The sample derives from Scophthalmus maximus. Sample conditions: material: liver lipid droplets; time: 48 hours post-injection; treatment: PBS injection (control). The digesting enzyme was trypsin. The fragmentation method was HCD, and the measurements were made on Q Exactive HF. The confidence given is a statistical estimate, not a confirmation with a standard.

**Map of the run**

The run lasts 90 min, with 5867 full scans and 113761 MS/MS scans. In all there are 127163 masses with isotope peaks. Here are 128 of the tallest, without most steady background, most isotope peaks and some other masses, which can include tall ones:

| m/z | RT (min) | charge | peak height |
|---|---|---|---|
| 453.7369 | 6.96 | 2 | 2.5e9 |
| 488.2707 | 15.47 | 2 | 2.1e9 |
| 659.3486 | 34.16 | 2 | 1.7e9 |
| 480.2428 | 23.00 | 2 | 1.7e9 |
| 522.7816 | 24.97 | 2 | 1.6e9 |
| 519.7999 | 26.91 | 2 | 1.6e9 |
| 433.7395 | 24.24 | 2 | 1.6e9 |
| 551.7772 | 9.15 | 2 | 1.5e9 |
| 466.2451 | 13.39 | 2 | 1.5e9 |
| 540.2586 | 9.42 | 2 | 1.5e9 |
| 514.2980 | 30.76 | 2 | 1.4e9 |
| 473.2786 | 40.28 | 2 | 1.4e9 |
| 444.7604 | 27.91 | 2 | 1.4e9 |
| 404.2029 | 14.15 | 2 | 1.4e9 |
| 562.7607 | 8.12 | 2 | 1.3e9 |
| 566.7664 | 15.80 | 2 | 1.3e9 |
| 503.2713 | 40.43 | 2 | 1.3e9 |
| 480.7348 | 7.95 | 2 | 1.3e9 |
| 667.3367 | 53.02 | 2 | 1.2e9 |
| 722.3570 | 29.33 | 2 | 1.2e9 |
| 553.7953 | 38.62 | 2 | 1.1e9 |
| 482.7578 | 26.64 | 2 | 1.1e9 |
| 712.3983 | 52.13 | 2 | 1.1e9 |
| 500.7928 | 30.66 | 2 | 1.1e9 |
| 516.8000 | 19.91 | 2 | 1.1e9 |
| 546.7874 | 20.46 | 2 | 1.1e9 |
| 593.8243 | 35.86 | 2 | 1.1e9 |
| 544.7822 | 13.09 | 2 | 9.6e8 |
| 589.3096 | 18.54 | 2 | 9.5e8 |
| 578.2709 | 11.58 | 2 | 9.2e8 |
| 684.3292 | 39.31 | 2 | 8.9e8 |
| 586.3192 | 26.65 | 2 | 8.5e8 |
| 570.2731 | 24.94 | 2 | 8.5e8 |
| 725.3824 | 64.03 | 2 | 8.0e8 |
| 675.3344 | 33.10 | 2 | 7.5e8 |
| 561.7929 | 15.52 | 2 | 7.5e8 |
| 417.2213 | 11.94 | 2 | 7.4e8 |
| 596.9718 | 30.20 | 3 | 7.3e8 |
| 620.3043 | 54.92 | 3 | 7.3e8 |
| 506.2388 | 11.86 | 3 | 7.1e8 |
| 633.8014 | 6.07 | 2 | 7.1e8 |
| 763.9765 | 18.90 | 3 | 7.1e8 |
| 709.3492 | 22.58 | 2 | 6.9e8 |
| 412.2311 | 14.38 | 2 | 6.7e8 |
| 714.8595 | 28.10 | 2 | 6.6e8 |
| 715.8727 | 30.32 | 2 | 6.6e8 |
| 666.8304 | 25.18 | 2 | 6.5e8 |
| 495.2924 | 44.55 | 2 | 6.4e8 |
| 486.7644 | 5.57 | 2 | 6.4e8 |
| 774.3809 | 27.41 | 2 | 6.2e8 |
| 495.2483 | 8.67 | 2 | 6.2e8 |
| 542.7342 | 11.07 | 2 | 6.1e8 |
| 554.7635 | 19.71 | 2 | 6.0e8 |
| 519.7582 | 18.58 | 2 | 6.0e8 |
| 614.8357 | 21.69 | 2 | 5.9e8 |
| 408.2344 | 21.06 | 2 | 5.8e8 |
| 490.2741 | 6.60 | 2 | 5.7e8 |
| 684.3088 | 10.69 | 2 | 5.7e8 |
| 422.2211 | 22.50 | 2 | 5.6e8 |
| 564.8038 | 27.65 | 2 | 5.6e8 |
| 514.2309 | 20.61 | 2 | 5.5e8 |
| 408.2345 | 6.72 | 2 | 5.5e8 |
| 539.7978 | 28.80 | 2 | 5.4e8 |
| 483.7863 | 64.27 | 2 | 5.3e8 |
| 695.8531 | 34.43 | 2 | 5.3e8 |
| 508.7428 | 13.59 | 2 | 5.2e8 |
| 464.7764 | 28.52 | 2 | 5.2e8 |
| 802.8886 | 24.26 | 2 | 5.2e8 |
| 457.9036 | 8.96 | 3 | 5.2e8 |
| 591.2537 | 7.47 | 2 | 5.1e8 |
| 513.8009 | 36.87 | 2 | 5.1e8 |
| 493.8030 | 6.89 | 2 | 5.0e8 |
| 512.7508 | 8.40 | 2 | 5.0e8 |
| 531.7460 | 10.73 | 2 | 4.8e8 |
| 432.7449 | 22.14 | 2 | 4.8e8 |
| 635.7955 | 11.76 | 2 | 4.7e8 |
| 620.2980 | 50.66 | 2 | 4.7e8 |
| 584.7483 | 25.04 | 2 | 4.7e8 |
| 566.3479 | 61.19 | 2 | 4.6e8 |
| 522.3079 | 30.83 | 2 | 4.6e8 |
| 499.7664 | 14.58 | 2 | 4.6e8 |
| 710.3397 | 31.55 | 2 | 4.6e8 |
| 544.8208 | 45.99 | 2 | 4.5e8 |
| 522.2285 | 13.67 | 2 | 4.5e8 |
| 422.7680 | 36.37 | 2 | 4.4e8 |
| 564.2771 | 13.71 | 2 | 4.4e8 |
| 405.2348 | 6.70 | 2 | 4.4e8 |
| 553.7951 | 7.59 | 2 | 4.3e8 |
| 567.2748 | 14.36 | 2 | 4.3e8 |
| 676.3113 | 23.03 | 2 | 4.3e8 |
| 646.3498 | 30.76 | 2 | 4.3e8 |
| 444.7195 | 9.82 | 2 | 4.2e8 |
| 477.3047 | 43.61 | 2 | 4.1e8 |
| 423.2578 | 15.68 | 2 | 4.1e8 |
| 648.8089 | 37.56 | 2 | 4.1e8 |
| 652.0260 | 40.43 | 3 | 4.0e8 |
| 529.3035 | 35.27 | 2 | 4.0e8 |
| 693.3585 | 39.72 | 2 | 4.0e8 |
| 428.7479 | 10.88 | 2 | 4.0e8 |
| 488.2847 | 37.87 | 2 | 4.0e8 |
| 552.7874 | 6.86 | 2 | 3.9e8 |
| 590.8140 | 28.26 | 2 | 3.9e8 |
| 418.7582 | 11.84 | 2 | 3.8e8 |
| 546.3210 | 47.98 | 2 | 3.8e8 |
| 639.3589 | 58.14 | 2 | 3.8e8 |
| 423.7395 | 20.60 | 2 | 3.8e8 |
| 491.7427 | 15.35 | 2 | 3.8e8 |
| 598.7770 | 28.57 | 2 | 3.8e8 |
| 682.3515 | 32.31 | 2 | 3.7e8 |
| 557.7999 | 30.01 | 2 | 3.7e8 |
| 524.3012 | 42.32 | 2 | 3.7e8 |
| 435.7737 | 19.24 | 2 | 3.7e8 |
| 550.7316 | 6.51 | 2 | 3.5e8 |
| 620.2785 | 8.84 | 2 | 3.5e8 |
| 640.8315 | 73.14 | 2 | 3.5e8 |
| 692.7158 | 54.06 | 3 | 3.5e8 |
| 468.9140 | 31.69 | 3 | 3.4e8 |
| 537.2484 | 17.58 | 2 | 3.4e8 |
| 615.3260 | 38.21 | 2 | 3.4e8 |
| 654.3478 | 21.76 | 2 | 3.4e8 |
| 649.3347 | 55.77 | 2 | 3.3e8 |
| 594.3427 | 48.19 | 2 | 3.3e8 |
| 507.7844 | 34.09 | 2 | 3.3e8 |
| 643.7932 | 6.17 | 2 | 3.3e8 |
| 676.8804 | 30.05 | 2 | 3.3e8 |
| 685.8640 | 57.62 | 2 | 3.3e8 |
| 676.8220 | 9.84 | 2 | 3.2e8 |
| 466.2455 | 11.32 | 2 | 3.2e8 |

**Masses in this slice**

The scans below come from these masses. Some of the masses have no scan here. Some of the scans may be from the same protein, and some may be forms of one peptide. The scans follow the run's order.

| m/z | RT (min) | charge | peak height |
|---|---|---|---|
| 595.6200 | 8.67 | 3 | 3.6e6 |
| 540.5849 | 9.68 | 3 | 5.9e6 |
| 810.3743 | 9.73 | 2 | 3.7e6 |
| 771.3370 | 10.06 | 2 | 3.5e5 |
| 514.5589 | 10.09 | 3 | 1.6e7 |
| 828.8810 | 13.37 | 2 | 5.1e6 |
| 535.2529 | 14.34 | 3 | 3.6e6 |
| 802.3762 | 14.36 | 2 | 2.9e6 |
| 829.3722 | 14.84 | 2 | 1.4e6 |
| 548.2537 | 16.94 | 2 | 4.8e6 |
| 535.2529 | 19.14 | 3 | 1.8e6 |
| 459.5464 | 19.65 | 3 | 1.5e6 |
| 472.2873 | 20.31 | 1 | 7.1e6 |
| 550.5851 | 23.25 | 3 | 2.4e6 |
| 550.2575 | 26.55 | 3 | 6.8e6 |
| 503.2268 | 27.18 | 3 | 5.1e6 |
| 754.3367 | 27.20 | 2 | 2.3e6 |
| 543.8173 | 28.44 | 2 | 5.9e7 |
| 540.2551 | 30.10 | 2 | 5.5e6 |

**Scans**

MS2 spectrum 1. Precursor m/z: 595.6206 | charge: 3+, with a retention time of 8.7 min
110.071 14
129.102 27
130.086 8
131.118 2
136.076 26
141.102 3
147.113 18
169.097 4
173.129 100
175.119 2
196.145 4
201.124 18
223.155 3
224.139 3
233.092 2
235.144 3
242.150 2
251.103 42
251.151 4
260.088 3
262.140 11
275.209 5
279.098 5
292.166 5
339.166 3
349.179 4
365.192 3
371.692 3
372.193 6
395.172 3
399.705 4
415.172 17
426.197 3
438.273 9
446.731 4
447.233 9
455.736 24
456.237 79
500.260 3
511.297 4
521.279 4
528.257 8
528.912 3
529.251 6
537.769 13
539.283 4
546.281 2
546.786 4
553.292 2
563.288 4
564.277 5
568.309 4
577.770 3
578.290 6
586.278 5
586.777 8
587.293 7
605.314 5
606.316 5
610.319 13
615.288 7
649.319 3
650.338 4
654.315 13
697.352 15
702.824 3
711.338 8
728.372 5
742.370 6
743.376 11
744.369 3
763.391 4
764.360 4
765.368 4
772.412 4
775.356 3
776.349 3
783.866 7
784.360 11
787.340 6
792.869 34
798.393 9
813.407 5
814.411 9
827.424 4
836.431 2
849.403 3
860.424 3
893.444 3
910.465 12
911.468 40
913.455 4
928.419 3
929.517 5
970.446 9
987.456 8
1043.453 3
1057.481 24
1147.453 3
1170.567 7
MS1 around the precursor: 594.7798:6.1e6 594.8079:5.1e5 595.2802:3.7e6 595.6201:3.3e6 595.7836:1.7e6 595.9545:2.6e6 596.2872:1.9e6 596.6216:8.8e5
Explained peaks: 147.113 [y1 +K] | 275.209 [y2 +K] | 438.273 [y3 +Y] | 553.292 [y4 +D] | 610.319 [y5 +G] | 697.352 [y6 +S] | 349.179 [y6²⁺] | 798.393 [y7 +T] | 399.705 [y7²⁺] | 970.446 [y9 +GD] | 1057.481 [y10 +S] | 529.251 [y10²⁺] | 1170.567 [y11 +I] | 654.315 [y12²⁺ +H] | 711.338 [y13²⁺ +N] | 792.869 [y14²⁺ +Y] | 528.912 [y14³⁺] | 849.403 [y15²⁺ +L] | 201.124 [b2 +SL] | 615.288 [b5 +YNH] | 728.372 [b6 +I] | 987.456 [b9 +SGD] | 129.102 [y1-H2O] | 130.086 [y1-NH3] | 702.824 [y13-NH3²⁺] | 783.866 [y14-H2O²⁺] | 784.360 [y14-NH3²⁺] | 173.129 [a2] | 587.293 [a5] | 223.155 [int(HI-CO)] | 251.151 [int(HI)] | 260.088 [int(SGD)] | 292.166 [int(YK)] | 365.192 [int(NHI)] | 415.172 [int(YNH)] | 528.257 [int(LYNH)] | 110.071 [immonium H] | 136.076 [immonium Y]
Sequence: SLYNHISGDTSGDYKK
Est. probability: 0.99
Apparently also in the isolation window: DYPAHTLEDK [z=2] - 262.140 [y2] | 279.098 [b2] | 605.314 [y5] | 742.370 [y6] | 813.407 [y7] | 910.465 [y8]

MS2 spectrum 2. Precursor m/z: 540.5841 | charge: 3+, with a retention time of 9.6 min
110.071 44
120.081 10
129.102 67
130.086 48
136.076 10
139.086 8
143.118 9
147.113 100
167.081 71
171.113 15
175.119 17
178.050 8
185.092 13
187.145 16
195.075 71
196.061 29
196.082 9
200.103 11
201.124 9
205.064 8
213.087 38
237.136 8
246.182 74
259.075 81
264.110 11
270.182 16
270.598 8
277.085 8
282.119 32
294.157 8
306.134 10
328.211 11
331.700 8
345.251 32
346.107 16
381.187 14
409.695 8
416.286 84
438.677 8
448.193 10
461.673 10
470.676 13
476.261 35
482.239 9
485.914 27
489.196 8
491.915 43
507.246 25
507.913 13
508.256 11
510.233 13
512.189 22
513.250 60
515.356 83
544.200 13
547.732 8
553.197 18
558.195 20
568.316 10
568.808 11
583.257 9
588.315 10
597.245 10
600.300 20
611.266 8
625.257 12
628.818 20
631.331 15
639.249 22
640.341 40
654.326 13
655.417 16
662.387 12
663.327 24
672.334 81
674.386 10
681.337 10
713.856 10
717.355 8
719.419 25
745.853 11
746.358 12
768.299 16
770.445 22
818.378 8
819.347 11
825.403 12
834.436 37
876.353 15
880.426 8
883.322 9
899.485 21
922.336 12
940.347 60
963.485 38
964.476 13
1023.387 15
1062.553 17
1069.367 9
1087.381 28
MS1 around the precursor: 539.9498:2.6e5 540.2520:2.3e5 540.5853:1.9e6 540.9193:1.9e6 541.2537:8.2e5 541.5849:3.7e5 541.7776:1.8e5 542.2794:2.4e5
Explained peaks: 147.113 [y1 +K] | 246.182 [y2 +V] | 345.251 [y3 +V] | 416.286 [y4 +A] | 515.356 [y5 +V] | 662.387 [y6 +M[Oxidation]] | 331.700 [y6²⁺] | 719.419 [y7 +G] | 834.436 [y8 +D] | 963.485 [y9 +E] | 482.239 [y9²⁺] | 1062.553 [y10 +V] | 600.300 [y11²⁺ +H] | 628.818 [y12²⁺ +G] | 672.334 [y13²⁺ +S] | 745.853 [y14²⁺ +M[Oxidation]] | 277.085 [b2 +EM[Oxidation]] | 558.195 [b5 +SGH] | 553.197 [b10²⁺] | 129.102 [y1-H2O] | 130.086 [y1-NH3] | 655.417 [y7-CH4SO] | 770.445 [y8-CH4SO] | 899.485 [y9-CH4SO] | 663.327 [y13-H2O²⁺] | 713.856 [y14-CH4SO²⁺] | 213.087 [b2-CH4SO] | 259.075 [b2-H2O] | 346.107 [b3-H2O] | 270.598 [b5-H2O²⁺] | 639.249 [b6-H2O] | 768.299 [b7-H2O] | 883.322 [b8-H2O] | 940.347 [b9-H2O] | 470.676 [b9-H2O²⁺] | 1087.381 [b10-H2O] | 544.200 [b10-H2O²⁺] | 143.118 [int(VA-CO)] | 171.113 [int(VA)] | 205.064 [int(GM[Oxidation])] | 237.136 [int(HV)] | 264.110 [int(SGH-H2O)] | 270.182 [int(VAV)] | 282.119 [int(SGH)] | 294.157 [int(GHV)] | 381.187 [int(SGHV)] | 110.071 [immonium H] | 746.358 [y14²⁺+i]
Sequence: EM[Oxidation]SGHVEDGM[Oxidation]VAVVK
Est. probability: 0.99

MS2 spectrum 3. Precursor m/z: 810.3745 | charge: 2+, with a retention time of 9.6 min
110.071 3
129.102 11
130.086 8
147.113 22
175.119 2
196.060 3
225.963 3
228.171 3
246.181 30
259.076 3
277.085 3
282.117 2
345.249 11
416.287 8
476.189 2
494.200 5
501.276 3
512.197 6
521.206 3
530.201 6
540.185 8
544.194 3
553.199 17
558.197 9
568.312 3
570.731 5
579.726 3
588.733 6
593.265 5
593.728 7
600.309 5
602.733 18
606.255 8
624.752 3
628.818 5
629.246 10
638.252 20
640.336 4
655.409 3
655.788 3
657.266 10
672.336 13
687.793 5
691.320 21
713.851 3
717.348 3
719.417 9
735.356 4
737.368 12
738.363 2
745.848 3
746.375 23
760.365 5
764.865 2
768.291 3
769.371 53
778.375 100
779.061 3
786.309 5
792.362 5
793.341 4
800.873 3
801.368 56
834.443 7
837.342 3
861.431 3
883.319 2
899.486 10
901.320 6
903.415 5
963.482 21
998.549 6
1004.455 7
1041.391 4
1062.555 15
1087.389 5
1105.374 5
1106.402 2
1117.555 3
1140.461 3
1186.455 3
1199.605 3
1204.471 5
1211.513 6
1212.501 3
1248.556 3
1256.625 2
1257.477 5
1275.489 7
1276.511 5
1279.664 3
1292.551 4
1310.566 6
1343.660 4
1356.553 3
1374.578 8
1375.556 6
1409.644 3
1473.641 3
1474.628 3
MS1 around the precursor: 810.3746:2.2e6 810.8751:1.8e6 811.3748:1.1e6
The same neutral mass as scan 2, in a different charge state and at about the same time. Shared peaks include that scan's y7, y8, y9, y10, y11²⁺, y12²⁺, y13²⁺ and y14²⁺.
Explained peaks: 147.113 [y1 +K] | 246.181 [y2 +V] | 345.249 [y3 +V] | 416.287 [y4 +A] | 719.417 [y7 +GM[Oxidation]V] | 834.443 [y8 +D] | 963.482 [y9 +E] | 1062.555 [y10 +V] | 1199.605 [y11 +H] | 600.309 [y11²⁺] | 1256.625 [y12 +G] | 628.818 [y12²⁺] | 1343.660 [y13 +S] | 672.336 [y13²⁺] | 745.848 [y14²⁺ +M[Oxidation]] | 277.085 [b2 +EM[Oxidation]] | 558.197 [b5 +SGH] | 657.266 [b6 +V] | 786.309 [b7 +E] | 553.199 [b10²⁺ +DGM[Oxidation]] | 1204.471 [b11 +V] | 602.733 [b11²⁺] | 1275.489 [b12 +A] | 638.252 [b12²⁺] | 1374.578 [b13 +V] | 687.793 [b13²⁺] | 1473.641 [b14 +V] | 129.102 [y1-H2O] | 130.086 [y1-NH3] | 228.171 [y2-H2O] | 655.409 [y7-CH4SO] | 899.486 [y9-CH4SO] | 998.549 [y10-CH4SO] | 568.312 [y11-CH4SO²⁺] | 1279.664 [y13-CH4SO] | 640.336 [y13-CH4SO²⁺] | 713.851 [y14-CH4SO²⁺] | 259.076 [b2-H2O] | 494.200 [b5-CH4SO] | 540.185 [b5-H2O] | 593.265 [b6-CH4SO] | 768.291 [b7-H2O] | 837.342 [b8-CH4SO] | 883.319 [b8-H2O] | 1041.391 [b10-CH4SO] | 1087.389 [b10-H2O] | 544.194 [b10-H2O²⁺] | 1140.461 [b11-CH4SO] | 1186.455 [b11-H2O] | 593.728 [b11-H2O²⁺] | 1257.477 [b12-H2O] | 629.246 [b12-H2O²⁺] | 1310.566 [b13-CH4SO] | 1356.553 [b13-H2O] | 1409.644 [b14-CH4SO] | 530.201 [a5] | 778.375 [precursor-CH4SO²⁺] | 801.368 [precursor-H2O²⁺] | 282.117 [int(SGH)] | 110.071 [immonium H]
Sequence: EM[Oxidation]SGHVEDGM[Oxidation]VAVVK
Est. probability: 0.99

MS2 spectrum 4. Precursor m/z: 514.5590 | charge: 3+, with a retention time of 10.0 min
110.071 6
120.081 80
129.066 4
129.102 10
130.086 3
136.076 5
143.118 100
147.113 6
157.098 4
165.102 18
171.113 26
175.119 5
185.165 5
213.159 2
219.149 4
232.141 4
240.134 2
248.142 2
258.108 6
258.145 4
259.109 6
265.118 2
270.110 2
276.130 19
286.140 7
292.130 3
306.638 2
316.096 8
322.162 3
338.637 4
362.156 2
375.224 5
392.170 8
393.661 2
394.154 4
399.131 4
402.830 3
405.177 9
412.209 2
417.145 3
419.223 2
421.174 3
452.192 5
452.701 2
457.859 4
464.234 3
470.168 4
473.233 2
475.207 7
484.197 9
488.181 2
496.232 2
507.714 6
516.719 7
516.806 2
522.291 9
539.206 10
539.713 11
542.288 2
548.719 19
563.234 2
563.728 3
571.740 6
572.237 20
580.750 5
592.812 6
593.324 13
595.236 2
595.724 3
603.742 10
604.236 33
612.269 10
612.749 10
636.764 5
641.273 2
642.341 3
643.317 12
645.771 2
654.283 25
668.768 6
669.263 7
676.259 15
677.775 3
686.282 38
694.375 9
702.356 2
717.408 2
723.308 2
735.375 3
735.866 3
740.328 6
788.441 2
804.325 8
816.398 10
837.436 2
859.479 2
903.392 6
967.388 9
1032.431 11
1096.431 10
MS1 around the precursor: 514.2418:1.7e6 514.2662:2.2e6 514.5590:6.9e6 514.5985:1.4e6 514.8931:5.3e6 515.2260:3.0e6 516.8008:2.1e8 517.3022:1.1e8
Explained peaks: 175.119 [y1 +R] | 232.141 [y2 +G] | 392.170 [y3 +C[Carbamidomethyl]] | 539.206 [y4 +M[Oxidation]] | 270.110 [y4²⁺] | 676.259 [y5 +H] | 338.637 [y5²⁺] | 804.325 [y6 +Q] | 967.388 [y7 +Y] | 484.197 [y7²⁺] | 1096.431 [y8 +E] | 548.719 [y8²⁺] | 612.749 [y9²⁺ +Q] | 686.282 [y10²⁺ +F] | 457.859 [y10³⁺] | 171.113 [b2 +AV] | 475.207 [y4-CH4SO] | 612.269 [y5-CH4SO] | 306.638 [y5-CH4SO²⁺] | 740.328 [y6-CH4SO] | 394.154 [y6-NH3²⁺] | 903.392 [y7-CH4SO] | 1032.431 [y8-CH4SO] | 516.719 [y8-CH4SO²⁺] | 539.713 [y8-H2O²⁺] | 580.750 [y9-CH4SO²⁺] | 603.742 [y9-H2O²⁺] | 604.236 [y9-NH3²⁺] | 654.283 [y10-CH4SO²⁺] | 677.775 [y10-NH3²⁺] | 143.118 [a2] | 258.108 [int(QE)] | 292.130 [int(YQ)] | 405.177 [int(FQE)] | 421.174 [int(QEY)] | 110.071 [immonium H] | 120.081 [immonium F] | 136.076 [immonium Y]
Sequence: AVFQEYQHM[Oxidation]C[Carbamidomethyl]GR
Est. probability: 0.99

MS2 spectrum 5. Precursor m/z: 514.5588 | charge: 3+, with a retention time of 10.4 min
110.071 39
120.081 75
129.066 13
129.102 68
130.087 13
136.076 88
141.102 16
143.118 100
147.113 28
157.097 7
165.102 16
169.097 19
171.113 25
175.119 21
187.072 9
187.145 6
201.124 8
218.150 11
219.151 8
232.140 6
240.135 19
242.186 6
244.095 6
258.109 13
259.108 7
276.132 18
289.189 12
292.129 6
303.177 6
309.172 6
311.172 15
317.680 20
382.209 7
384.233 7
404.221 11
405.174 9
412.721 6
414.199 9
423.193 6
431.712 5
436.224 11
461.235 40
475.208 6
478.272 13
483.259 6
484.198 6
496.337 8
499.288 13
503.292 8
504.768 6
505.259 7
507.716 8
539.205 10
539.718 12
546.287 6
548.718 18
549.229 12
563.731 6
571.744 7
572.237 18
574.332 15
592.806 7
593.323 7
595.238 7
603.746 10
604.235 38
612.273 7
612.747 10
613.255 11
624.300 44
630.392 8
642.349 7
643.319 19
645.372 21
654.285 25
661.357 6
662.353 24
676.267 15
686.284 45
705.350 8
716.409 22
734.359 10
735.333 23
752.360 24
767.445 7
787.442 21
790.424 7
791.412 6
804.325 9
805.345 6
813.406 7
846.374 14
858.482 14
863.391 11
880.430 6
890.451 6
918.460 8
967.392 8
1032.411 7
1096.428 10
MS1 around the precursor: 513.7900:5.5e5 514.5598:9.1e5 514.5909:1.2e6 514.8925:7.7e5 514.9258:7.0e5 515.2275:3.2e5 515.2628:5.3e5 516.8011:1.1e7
The same precursor as scan 4 and at about the same time. Shared peaks include that scan's y5, y6, y7, y7²⁺, y8, y8²⁺, y9²⁺ and y10²⁺.
Explained peaks: 175.119 [y1 +R] | 232.140 [y2 +G] | 539.205 [y4 +M[Oxidation]C[Carbamidomethyl]] | 676.267 [y5 +H] | 804.325 [y6 +Q] | 967.392 [y7 +Y] | 484.198 [y7²⁺] | 1096.428 [y8 +E] | 548.718 [y8²⁺] | 612.747 [y9²⁺ +Q] | 686.284 [y10²⁺ +F] | 171.113 [b2 +AV] | 475.208 [y4-CH4SO] | 539.718 [y8-H2O²⁺] | 603.746 [y9-H2O²⁺] | 604.235 [y9-NH3²⁺] | 654.285 [y10-CH4SO²⁺] | 143.118 [a2] | 405.174 [int(FQE)] | 549.229 [int(QEYQ)] | 110.071 [immonium H] | 120.081 [immonium F] | 136.076 [immonium Y]
Sequence: AVFQEYQHM[Oxidation]C[Carbamidomethyl]GR
Est. probability: 0.99
Apparently also in the isolation window: LKADAYQQYGDAAK [z=3] - 147.113 [y1] | 218.150 [y2] | 242.186 [b2] | 289.189 [y3] | 461.235 [y5] | 499.288 [b5] | 624.300 [y6] | 662.353 [b6] | 752.360 [y7]

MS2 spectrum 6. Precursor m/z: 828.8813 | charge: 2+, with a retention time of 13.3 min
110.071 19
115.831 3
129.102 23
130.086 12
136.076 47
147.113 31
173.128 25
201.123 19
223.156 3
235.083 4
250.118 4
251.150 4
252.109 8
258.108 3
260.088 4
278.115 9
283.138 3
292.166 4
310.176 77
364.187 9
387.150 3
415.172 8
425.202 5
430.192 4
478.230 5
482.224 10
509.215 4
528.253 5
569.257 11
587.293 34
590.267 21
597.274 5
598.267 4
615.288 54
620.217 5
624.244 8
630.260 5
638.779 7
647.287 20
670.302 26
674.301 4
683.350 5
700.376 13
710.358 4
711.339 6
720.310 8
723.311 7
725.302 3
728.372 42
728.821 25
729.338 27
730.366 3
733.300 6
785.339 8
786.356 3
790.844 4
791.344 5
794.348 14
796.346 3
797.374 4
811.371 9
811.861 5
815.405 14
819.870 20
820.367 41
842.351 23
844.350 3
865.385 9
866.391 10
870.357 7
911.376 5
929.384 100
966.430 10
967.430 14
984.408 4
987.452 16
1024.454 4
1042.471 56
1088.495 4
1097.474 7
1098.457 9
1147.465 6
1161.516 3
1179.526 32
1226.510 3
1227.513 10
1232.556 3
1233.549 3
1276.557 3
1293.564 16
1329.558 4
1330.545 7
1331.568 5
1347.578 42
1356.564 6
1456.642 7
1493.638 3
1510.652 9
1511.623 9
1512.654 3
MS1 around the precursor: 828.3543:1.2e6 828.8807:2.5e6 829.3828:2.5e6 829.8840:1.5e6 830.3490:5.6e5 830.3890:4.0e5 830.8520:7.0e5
Relative to scan 1, this peptide measures about 128.09 Da lighter. The peaks in common include scan 1's b2, b5, b6, b9 and y1. Moved by the same mass: scan 1's y3 to 310.176 (y2 here), y4 to 425.202 (y3 here), y5 to 482.224 (y4 here), y6 to 569.257 (y5 here), y7 to 670.302 (y6 here).
Explained peaks: 147.113 [y1 +K] | 310.176 [y2 +Y] | 425.202 [y3 +D] | 482.224 [y4 +G] | 569.257 [y5 +S] | 670.302 [y6 +T] | 842.351 [y8 +GD] | 929.384 [y9 +S] | 1042.471 [y10 +I] | 1179.526 [y11 +H] | 590.267 [y11²⁺] | 1293.564 [y12 +N] | 647.287 [y12²⁺] | 1456.642 [y13 +Y] | 728.821 [y13²⁺] | 201.123 [b2 +SL] | 364.187 [b3 +Y] | 478.230 [b4 +N] | 615.288 [b5 +H] | 728.372 [b6 +I] | 815.405 [b7 +S] | 987.452 [b9 +GD] | 1088.495 [b10 +T] | 1232.556 [b12 +SG] | 1347.578 [b13 +D] | 674.301 [b13²⁺] | 1510.652 [b14 +Y] | 129.102 [y1-H2O] | 130.086 [y1-NH3] | 292.166 [y2-H2O] | 911.376 [y9-H2O] | 1024.454 [y10-H2O] | 1161.516 [y11-H2O] | 638.779 [y12-NH3²⁺] | 720.310 [y13-NH3²⁺] | 597.274 [b5-H2O] | 598.267 [b5-NH3] | 710.358 [b6-H2O] | 711.339 [b6-NH3] | 1329.558 [b13-H2O] | 1330.545 [b13-NH3] | 173.128 [a2] | 587.293 [a5] | 700.376 [a6] | 819.870 [precursor-H2O²⁺] | 820.367 [precursor-NH3²⁺] | 223.156 [int(HI-CO)] | 250.118 [int(YN-CO)] | 251.150 [int(HI)] | 252.109 [int(NH)] | 260.088 [int(SGD)] | 278.115 [int(YN)] | 415.172 [int(YNH)] | 528.253 [int(LYNH)] | 110.071 [immonium H] | 136.076 [immonium Y] | 1233.549 [b12+i]
Sequence: SLYNHISGDTSGDYK
Est. probability: 0.99

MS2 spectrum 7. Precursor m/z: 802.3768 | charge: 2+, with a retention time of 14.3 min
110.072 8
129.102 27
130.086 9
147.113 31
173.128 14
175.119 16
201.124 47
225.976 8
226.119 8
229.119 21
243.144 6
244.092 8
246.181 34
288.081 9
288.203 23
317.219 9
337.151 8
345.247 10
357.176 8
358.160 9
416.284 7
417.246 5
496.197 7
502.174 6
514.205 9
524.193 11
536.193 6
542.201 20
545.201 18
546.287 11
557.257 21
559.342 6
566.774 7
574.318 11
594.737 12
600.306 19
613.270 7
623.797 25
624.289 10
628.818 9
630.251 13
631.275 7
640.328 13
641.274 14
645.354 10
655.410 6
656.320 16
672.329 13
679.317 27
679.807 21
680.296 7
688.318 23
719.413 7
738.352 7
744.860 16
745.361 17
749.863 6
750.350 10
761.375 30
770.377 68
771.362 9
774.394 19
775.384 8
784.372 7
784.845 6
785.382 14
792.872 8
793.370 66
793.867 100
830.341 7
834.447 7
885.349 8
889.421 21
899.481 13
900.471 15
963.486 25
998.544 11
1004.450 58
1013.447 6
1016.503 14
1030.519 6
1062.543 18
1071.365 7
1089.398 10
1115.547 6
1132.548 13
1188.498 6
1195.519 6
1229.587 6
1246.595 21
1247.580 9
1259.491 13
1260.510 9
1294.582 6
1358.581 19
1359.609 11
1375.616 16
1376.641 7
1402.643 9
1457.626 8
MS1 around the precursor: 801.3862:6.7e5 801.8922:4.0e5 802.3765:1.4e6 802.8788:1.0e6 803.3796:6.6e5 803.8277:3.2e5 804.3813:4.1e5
Against scan 2, the neutral mass is about 15.99 Da lighter. The peaks in common include scan 2's y4, y7, y8, y9, y10, y11²⁺, y12²⁺ and y13²⁺. Moved by the same mass, divided by the ion's charge: that scan's b5 to 542.201, b10²⁺ to 545.201.
Explained peaks: 147.113 [y1 +K] | 246.181 [y2 +V] | 345.247 [y3 +V] | 416.284 [y4 +A] | 719.413 [y7 +GM[Oxidation]V] | 834.447 [y8 +D] | 963.486 [y9 +E] | 1062.543 [y10 +V] | 600.306 [y11²⁺ +H] | 628.818 [y12²⁺ +G] | 672.329 [y13²⁺ +S] | 542.201 [b5] | 641.274 [b6 +V] | 885.349 [b8 +ED] | 1089.398 [b10 +GM[Oxidation]] | 545.201 [b10²⁺] | 594.737 [b11²⁺ +V] | 1259.491 [b12 +A] | 630.251 [b12²⁺] | 1358.581 [b13 +V] | 1457.626 [b14 +V] | 129.102 [y1-H2O] | 130.086 [y1-NH3] | 645.354 [y6-NH3] | 655.410 [y7-CH4SO] | 899.481 [y9-CH4SO] | 998.544 [y10-CH4SO] | 524.193 [b5-H2O] | 536.193 [b10-H2O²⁺] | 514.205 [a5] | 770.377 [precursor-CH4SO²⁺] | 793.370 [precursor-H2O²⁺] | 793.867 [precursor-NH3²⁺] | 110.072 [immonium H]
Sequence: EMSGHVEDGM[Oxidation]VAVVK
Est. probability: 0.99
Apparently also in the isolation window: DIENKDDEVEEIR [z=2] - 175.119 [y1] | 229.119 [b2] | 288.203 [y2] | 358.160 [b3] | 417.246 [y3] | 546.287 [y4] | 774.394 [y6] | 889.421 [y7] | 1004.450 [y8] | 1132.548 [y9] | 1246.595 [y10]

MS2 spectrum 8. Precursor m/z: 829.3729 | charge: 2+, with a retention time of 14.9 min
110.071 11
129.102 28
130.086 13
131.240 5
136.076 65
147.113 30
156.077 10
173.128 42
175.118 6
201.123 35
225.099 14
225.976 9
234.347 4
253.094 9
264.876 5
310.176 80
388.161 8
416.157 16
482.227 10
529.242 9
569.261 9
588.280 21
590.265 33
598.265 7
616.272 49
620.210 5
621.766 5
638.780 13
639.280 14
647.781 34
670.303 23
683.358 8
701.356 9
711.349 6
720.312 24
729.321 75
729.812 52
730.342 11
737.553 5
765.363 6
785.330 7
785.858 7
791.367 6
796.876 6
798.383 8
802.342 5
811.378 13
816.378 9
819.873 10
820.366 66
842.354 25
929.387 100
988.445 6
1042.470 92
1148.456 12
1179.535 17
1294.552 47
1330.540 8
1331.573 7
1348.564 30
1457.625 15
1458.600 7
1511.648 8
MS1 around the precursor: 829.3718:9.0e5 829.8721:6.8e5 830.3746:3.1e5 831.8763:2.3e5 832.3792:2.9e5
Relative to scan 6, the neutral mass is about 0.98 Da heavier. Shared peaks include that scan's y4, y5, y6, y8, y9, y10, y11 and y11²⁺. Moved by the same mass: that scan's b5 to 616.272, b7 to 816.378, b9 to 988.445, b13 to 1348.564, b14 to 1511.648.
Explained peaks: 147.113 [y1 +K] | 310.176 [y2 +Y] | 482.227 [y4 +GD] | 569.261 [y5 +S] | 670.303 [y6 +T] | 785.330 [y7 +D] | 842.354 [y8 +G] | 929.387 [y9 +S] | 1042.470 [y10 +I] | 1179.535 [y11 +H] | 590.265 [y11²⁺] | 1294.552 [y12 +N[Deamidated]] | 647.781 [y12²⁺] | 1457.625 [y13 +Y] | 729.321 [y13²⁺] | 785.858 [y14²⁺ +L] | 201.123 [b2 +SL] | 616.272 [b5 +YN[Deamidated]H] | 816.378 [b7 +IS] | 988.445 [b9 +GD] | 1348.564 [b13] | 1511.648 [b14 +Y] | 129.102 [y1-H2O] | 130.086 [y1-NH3] | 638.780 [y12-H2O²⁺] | 639.280 [y12-NH3²⁺] | 720.312 [y13-H2O²⁺] | 598.265 [b5-H2O] | 711.349 [b6-H2O] | 798.383 [b7-H2O] | 1330.540 [b13-H2O] | 173.128 [a2] | 588.280 [a5] | 820.366 [precursor-H2O²⁺] | 225.099 [int(N[Deamidated]H-CO)] | 253.094 [int(N[Deamidated]H)] | 416.157 [int(YN[Deamidated]H)] | 529.242 [int(LYN[Deamidated]H)] | 110.071 [immonium H] | 136.076 [immonium Y]
Sequence: SLYN[Deamidated]HISGDTSGDYK
Est. probability: 0.99

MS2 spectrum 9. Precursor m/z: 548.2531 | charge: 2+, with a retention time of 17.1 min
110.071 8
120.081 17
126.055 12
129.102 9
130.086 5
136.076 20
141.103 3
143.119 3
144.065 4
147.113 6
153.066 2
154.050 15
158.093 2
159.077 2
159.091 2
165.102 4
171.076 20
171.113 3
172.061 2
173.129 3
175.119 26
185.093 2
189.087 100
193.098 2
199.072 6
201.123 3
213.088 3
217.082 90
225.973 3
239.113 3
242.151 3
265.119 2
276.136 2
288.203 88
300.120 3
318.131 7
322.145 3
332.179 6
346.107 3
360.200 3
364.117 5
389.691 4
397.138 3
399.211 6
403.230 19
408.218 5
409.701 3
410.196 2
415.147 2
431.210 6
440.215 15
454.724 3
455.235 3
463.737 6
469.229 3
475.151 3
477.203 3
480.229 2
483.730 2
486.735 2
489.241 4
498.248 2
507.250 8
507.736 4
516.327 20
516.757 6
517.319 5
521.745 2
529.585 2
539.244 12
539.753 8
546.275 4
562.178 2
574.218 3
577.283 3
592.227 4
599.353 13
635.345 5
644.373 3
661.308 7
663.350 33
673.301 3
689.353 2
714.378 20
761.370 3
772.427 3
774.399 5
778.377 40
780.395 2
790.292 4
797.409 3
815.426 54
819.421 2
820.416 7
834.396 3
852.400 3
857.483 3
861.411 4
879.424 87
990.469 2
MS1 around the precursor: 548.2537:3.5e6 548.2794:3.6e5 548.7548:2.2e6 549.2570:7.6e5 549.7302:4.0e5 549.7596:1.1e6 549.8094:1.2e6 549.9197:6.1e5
Explained peaks: 175.119 [y1 +R] | 288.203 [y2 +I] | 403.230 [y3 +D] | 663.350 [y5 +M[Oxidation]L] | 332.179 [y5²⁺] | 778.377 [y6 +D] | 389.691 [y6²⁺] | 879.424 [y7 +T] | 440.215 [y7²⁺] | 217.082 [b2 +SE] | 318.131 [b3 +T] | 158.093 [y1-NH3] | 599.353 [y5-CH4SO] | 714.378 [y6-CH4SO] | 815.426 [y7-CH4SO] | 861.411 [y7-H2O] | 408.218 [y7-CH4SO²⁺] | 431.210 [y7-H2O²⁺] | 199.072 [b2-H2O] | 300.120 [b3-H2O] | 415.147 [b4-H2O] | 562.178 [b5-H2O] | 790.292 [b7-H2O] | 189.087 [a2] | 539.244 [precursor-H2O²⁺] | 346.107 [int(TDM[Oxidation]-H2O)] | 364.117 [int(TDM[Oxidation])] | 477.203 [int(TDM[Oxidation]L)] | 489.241 [int(M[Oxidation]LDI)]
Sequence: SETDM[Oxidation]LDIR
Est. probability: 0.99

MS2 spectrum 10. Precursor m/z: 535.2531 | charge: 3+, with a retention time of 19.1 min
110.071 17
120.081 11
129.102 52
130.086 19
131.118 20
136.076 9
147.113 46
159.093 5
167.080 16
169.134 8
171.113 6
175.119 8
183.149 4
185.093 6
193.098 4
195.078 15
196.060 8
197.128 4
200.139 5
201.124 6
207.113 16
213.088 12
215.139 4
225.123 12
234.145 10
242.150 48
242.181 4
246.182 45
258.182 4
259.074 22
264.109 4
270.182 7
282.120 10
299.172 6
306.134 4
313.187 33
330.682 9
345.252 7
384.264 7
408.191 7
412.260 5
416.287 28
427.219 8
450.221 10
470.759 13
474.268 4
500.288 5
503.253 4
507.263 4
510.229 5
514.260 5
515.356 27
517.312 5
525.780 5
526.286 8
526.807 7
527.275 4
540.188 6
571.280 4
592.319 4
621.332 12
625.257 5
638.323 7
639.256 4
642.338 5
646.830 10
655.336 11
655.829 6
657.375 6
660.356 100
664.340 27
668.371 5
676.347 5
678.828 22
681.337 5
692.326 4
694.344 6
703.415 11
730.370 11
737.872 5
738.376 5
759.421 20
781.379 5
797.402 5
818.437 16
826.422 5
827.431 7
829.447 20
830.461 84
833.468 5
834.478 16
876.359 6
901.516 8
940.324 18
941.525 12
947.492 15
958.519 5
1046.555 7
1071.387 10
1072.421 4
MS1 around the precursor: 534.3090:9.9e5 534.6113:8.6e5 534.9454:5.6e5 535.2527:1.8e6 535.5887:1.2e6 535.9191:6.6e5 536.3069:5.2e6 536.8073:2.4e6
Same neutral mass as scan 7, at another charge, but 5 min later. A modification may sit on another residue here, which would move the fragments between the two sites. Recurring here: scan 7's y1, y2, y3 and y4.
Explained peaks: 147.113 [y1 +K] | 246.182 [y2 +V] | 345.252 [y3 +V] | 416.287 [y4 +A] | 515.356 [y5 +V] | 258.182 [y5²⁺] | 703.415 [y7 +GM] | 818.437 [y8 +D] | 947.492 [y9 +E] | 1046.555 [y10 +V] | 592.319 [y11²⁺ +H] | 664.340 [y13²⁺ +SG] | 129.102 [y1-H2O] | 130.086 [y1-NH3] | 655.336 [y13-H2O²⁺] | 655.829 [y13-NH3²⁺] | 213.088 [b2-CH4SO] | 259.074 [b2-H2O] | 540.188 [b5-H2O] | 639.256 [b6-H2O] | 1071.387 [b10-H2O] | 264.109 [int(SGH-H2O)] | 270.182 [int(VAV)] | 282.120 [int(SGH)] | 110.071 [immonium H]
Sequence: EM[Oxidation]SGHVEDGMVAVVK
Est. probability: 0.99

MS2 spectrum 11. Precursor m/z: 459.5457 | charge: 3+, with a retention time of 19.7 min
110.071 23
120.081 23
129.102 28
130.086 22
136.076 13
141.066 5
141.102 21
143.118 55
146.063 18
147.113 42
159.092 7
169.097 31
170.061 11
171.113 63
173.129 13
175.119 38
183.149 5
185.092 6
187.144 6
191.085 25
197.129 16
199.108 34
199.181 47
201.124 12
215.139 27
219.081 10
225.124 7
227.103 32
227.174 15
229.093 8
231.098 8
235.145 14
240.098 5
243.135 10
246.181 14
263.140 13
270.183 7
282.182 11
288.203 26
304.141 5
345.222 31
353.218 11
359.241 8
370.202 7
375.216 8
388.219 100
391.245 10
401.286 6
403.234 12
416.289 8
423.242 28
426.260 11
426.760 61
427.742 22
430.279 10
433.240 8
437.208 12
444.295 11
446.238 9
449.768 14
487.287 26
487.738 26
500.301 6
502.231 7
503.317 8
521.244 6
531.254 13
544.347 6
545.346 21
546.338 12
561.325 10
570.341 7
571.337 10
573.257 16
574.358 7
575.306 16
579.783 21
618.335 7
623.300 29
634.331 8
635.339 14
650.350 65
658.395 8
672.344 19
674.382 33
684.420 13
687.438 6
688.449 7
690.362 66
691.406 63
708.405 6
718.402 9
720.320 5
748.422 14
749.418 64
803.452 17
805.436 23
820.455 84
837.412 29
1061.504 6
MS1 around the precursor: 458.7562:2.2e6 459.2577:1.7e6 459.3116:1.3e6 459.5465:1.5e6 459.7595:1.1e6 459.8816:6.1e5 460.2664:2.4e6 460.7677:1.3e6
Explained peaks: 175.119 [y1 +R] | 288.203 [y2 +L] | 837.412 [y7] | 487.738 [y8²⁺ +H] | 1061.504 [y9 +S] | 531.254 [y9²⁺] | 579.783 [y10²⁺ +P] | 623.300 [y11²⁺ +S] | 219.081 [b2 +MS] | 191.085 [a2] | 110.071 [immonium H] | 120.081 [immonium F]
Sequence: MSPSHFDASELR
Est. probability: 0.95

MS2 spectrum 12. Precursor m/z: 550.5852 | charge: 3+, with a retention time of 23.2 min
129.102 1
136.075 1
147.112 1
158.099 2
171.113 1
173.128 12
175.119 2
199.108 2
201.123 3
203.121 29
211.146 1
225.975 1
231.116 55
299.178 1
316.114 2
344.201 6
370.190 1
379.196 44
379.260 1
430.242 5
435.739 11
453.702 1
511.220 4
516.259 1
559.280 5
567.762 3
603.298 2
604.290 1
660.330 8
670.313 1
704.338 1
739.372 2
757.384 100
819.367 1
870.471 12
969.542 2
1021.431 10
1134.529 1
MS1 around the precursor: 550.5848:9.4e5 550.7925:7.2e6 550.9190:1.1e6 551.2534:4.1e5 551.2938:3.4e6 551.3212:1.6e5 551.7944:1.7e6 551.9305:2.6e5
Explained peaks: 175.119 [y1 +R] | 516.259 [y4 +GHF] | 603.298 [y5 +S] | 704.338 [y6 +T] | 819.367 [y7 +D] | 453.702 [y8²⁺ +S] | 1021.431 [y9 +N[Deamidated]] | 511.220 [y9²⁺] | 1134.529 [y10 +I] | 567.762 [y10²⁺] | 201.123 [b2 +SL] | 173.128 [a2]
Sequence: SLEDAIN[Deamidated]SDTSGHFR
Est. probability: 0.90

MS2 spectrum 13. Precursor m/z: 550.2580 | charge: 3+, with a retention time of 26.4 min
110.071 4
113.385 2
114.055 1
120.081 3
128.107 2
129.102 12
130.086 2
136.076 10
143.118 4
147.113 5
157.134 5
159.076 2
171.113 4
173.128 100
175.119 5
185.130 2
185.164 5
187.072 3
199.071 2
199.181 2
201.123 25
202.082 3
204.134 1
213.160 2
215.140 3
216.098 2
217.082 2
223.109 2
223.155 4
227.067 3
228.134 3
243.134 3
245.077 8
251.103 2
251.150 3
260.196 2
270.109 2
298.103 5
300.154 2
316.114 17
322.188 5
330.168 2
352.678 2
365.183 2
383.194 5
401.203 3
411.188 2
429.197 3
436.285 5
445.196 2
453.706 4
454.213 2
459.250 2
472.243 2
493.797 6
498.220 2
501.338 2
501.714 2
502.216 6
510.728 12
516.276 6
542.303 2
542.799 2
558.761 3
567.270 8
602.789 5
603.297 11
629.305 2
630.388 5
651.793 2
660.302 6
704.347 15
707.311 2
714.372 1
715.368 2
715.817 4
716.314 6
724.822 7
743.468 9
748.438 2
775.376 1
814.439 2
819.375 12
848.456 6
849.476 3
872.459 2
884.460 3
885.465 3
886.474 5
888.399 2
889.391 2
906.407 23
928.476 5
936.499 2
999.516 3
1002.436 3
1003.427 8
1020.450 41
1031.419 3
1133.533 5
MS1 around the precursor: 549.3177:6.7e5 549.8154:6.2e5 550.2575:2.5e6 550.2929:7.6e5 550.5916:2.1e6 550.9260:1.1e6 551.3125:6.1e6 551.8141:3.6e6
Relative to scan 12, this peptide measures about 0.98 Da lighter. Shared peaks include scan 12's b2, y1, y5, y6, y7 and y8²⁺. Shifted by that mass, divided by the ion's charge: that scan's y9 to 1020.450, y9²⁺ to 510.728, y10 to 1133.533, y10²⁺ to 567.270.
Explained peaks: 175.119 [y1 +R] | 322.188 [y2 +F] | 459.250 [y3 +H] | 603.297 [y5 +SG] | 704.347 [y6 +T] | 352.678 [y6²⁺] | 819.375 [y7 +D] | 906.407 [y8 +S] | 453.706 [y8²⁺] | 1020.450 [y9 +N] | 510.728 [y9²⁺] | 1133.533 [y10 +I] | 567.270 [y10²⁺] | 602.789 [y11²⁺ +A] | 660.302 [y12²⁺ +D] | 724.822 [y13²⁺ +E] | 201.123 [b2 +SL] | 330.168 [b3 +E] | 445.196 [b4 +D] | 888.399 [y8-H2O] | 1002.436 [y9-H2O] | 1003.427 [y9-NH3] | 502.216 [y9-NH3²⁺] | 558.761 [y10-NH3²⁺] | 651.793 [y12-NH3²⁺] | 715.817 [y13-H2O²⁺] | 716.314 [y13-NH3²⁺] | 498.220 [b5-H2O] | 173.128 [a2] | 157.134 [int(AI-CO)] | 159.076 [int(DA-CO)] | 185.130 [int(AI)] | 187.072 [int(DA)] | 199.071 [int(DT-H2O)] | 202.082 [int(NS)] | 215.140 [int(LE-CO)] | 217.082 [int(DT)] | 227.067 [int(ED-H2O)] | 228.134 [int(IN)] | 243.134 [int(LE)] | 245.077 [int(ED)] | 298.103 [int(EDA-H2O)] | 300.154 [int(DAI)] | 316.114 [int(EDA)] | 429.197 [int(LEDA)] | 110.071 [immonium H] | 120.081 [immonium F]
Sequence: SLEDAINSDTSGHFR
Est. probability: 0.99
Apparently also in the isolation window: VANVELYYK [z=2] - 147.113 [y1] | 171.113 [b2] | 715.368 [y5] | 814.439 [y6] | 928.476 [y7] | 999.516 [y8]

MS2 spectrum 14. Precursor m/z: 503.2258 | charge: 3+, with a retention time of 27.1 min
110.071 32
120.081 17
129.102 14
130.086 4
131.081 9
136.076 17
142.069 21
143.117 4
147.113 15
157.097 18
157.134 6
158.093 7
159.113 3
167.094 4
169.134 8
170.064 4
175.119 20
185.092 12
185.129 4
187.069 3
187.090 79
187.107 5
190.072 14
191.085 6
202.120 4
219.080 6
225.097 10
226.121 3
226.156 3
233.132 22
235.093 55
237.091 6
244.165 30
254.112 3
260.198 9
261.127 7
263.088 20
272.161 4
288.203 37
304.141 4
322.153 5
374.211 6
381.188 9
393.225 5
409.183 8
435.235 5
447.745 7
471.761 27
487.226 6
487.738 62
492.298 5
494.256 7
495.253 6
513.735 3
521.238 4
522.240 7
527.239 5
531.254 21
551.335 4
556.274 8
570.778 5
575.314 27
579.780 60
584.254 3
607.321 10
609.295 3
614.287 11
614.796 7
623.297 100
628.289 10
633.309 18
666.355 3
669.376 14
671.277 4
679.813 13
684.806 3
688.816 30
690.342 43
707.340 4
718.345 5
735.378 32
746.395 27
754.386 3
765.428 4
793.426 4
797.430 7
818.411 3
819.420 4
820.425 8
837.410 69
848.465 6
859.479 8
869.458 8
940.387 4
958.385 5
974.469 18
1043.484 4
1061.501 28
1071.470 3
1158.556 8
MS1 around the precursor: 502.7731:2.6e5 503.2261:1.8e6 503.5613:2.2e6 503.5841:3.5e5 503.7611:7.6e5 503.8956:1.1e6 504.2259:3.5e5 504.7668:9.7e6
Compared with scan 11, the neutral mass is about 131.04 Da heavier. The peaks in common include that scan's y1, y2, y7, y8²⁺, y9, y9²⁺, y10²⁺ and y11²⁺.
Explained peaks: 175.119 [y1 +R] | 288.203 [y2 +L] | 575.314 [y5 +ASE] | 690.342 [y6 +D] | 837.410 [y7 +F] | 974.469 [y8 +H] | 487.738 [y8²⁺] | 1061.501 [y9 +S] | 531.254 [y9²⁺] | 1158.556 [y10 +P] | 579.780 [y10²⁺] | 623.297 [y11²⁺ +S] | 688.816 [y12²⁺ +M] | 263.088 [b2 +MM] | 158.093 [y1-NH3] | 1043.484 [y9-H2O] | 570.778 [y10-H2O²⁺] | 614.287 [y11-H2O²⁺] | 679.813 [y12-H2O²⁺] | 235.093 [a2] | 157.097 [int(SP-CO)] | 185.092 [int(SP)] | 191.085 [int(MS-CO)] | 219.080 [int(MS)] | 225.097 [int(SH)] | 304.141 [int(PSH-H2O)] | 322.153 [int(PSH)] | 409.183 [int(SPSH)] | 110.071 [immonium H] | 120.081 [immonium F]
Sequence: MMSPSHFDASELR
Est. probability: 0.99

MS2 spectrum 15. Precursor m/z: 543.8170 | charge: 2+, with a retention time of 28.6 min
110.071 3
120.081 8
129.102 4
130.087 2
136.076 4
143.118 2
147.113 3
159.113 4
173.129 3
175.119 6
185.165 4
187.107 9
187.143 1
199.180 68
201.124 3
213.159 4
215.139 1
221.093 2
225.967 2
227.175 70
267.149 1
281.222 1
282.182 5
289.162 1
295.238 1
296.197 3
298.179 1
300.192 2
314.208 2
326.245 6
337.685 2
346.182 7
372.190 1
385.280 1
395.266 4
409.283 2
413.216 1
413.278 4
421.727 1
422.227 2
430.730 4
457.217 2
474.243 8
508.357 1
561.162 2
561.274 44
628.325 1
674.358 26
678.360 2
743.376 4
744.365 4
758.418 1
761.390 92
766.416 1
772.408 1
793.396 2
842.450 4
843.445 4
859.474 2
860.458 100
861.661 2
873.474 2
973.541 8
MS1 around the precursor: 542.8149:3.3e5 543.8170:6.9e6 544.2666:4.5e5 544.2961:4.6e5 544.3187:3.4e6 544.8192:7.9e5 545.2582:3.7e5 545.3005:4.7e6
Explained peaks: 175.119 [y1 +R] | 289.162 [y2 +N] | 346.182 [y3 +G] | 474.243 [y4 +Q] | 561.274 [y5 +S] | 674.358 [y6 +L] | 337.685 [y6²⁺] | 761.390 [y7 +S] | 860.458 [y8 +V] | 430.730 [y8²⁺] | 973.541 [y9 +L] | 227.175 [b2 +LL] | 326.245 [b3 +V] | 413.278 [b4 +S] | 457.217 [y4-NH3] | 743.376 [y7-H2O] | 744.365 [y7-NH3] | 372.190 [y7-H2O²⁺] | 842.450 [y8-H2O] | 421.727 [y8-H2O²⁺] | 395.266 [b4-H2O] | 199.180 [a2] | 385.280 [a4] | 159.113 [int(VS-CO)] | 173.129 [int(SL-CO)] | 185.165 [int(LV-CO)] | 187.107 [int(VS)] | 201.124 [int(SL)] | 213.159 [int(LV)] | 282.182 [int(LVS-H2O)] | 300.192 [int(LVS)]
Sequence: LLVSLSQGNR
Est. probability: 0.99

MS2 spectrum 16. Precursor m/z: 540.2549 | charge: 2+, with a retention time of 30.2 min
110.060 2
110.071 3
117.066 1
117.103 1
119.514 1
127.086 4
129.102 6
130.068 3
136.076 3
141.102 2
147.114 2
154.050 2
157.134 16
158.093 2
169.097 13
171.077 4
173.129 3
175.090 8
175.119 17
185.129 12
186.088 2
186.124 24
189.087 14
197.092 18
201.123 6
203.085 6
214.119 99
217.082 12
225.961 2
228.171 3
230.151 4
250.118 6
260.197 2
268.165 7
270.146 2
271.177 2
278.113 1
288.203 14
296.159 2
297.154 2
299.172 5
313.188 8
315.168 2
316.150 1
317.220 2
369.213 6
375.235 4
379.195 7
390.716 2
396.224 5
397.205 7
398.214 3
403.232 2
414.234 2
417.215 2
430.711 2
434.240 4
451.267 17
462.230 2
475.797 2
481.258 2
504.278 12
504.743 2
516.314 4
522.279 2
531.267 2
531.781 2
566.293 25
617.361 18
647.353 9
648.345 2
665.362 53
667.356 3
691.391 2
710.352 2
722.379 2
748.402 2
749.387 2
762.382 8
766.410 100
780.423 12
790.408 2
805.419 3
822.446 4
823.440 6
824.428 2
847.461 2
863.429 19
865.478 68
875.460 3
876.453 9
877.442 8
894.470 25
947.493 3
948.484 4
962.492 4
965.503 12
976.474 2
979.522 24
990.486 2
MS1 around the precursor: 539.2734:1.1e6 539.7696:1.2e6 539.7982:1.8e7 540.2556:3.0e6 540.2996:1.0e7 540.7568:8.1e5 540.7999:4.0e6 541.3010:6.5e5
Relative to scan 9, the neutral mass is about 16.00 Da lighter. Shared peaks include scan 9's b2, y1, y2 and y3. Shifted by that mass: that scan's y5 to 647.353, y6 to 762.382, y7 to 863.429.
Explained peaks: 175.119 [y1 +R] | 288.203 [y2 +I] | 403.232 [y3 +D] | 516.314 [y4 +L] | 647.353 [y5 +M] | 762.382 [y6 +D] | 863.429 [y7 +T] | 217.082 [b2 +SE] | 158.093 [y1-NH3] | 271.177 [y2-NH3] | 189.087 [a2]
Sequence: SETDMLDIR
Est. probability: 0.90
Apparently also in the isolation window: LANYLETVR [z=2] - 185.129 [b2] | 299.172 [b3] | 375.235 [y3] | 504.278 [y4] | 617.361 [y5] | 780.423 [y6] | 894.470 [y7] | 965.503 [y8]

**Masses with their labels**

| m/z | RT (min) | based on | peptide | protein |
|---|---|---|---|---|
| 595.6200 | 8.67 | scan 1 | SLYNHISGDTSGDYKK | Annexin (A0A2U9CPP2) |
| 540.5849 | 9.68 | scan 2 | EM[Oxidation]SGHVEDGM[Oxidation]VAVVK | Annexin (A0A2U9CPP2) |
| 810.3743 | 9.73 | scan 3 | EM[Oxidation]SGHVEDGM[Oxidation]VAVVK | Annexin (A0A2U9CPP2) |
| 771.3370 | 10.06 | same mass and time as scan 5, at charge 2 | AVFQEYQHM[Oxidation]C[Carbamidomethyl]GR | Annexin (A0A2U9CPP2) |
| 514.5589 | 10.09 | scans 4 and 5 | AVFQEYQHM[Oxidation]C[Carbamidomethyl]GR | Annexin (A0A2U9CPP2) |
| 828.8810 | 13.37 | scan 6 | SLYNHISGDTSGDYK | Annexin (A0A2U9CPP2) |
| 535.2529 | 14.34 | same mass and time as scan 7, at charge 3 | EMSGHVEDGM[Oxidation]VAVVK | Annexin (A0A2U9CPP2) |
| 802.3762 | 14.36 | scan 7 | EMSGHVEDGM[Oxidation]VAVVK | Annexin (A0A2U9CPP2) |
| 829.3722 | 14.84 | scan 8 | SLYN[Deamidated]HISGDTSGDYK | Annexin (A0A2U9CPP2) |
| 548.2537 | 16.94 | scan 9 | SETDM[Oxidation]LDIR | Annexin (A0A2U9CPP2) |
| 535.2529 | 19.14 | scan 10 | EM[Oxidation]SGHVEDGMVAVVK | Annexin (A0A2U9CPP2) |
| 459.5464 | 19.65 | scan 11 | MSPSHFDASELR | Annexin (A0A2U9CPP2) |
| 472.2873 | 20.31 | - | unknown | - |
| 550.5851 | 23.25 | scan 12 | SLEDAIN[Deamidated]SDTSGHFR | Annexin (A0A2U9CPP2) |
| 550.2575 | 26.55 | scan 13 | SLEDAINSDTSGHFR | Annexin (A0A2U9CPP2) |
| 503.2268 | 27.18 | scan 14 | MMSPSHFDASELR | Annexin (A0A2U9CPP2) |
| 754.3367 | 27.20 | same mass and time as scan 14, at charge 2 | MMSPSHFDASELR | Annexin (A0A2U9CPP2) |
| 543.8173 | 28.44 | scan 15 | LLVSLSQGNR | Annexin (A0A2U9CPP2) |
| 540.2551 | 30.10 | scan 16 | SETDMLDIR | Annexin (A0A2U9CPP2) |

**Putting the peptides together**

- Scans 1, 2, 3, 4, 5, 6, 7, 8, 9, 10, 11, 12, 13, 14, 15 and 16: 9 peptides of Annexin (SMAX5B_017378, A0A2U9CPP2). These scans cover residues 270-282, 321-335, 337-346, 393-404, 413-427, 462-470 and 480-495 of its 2430 residues.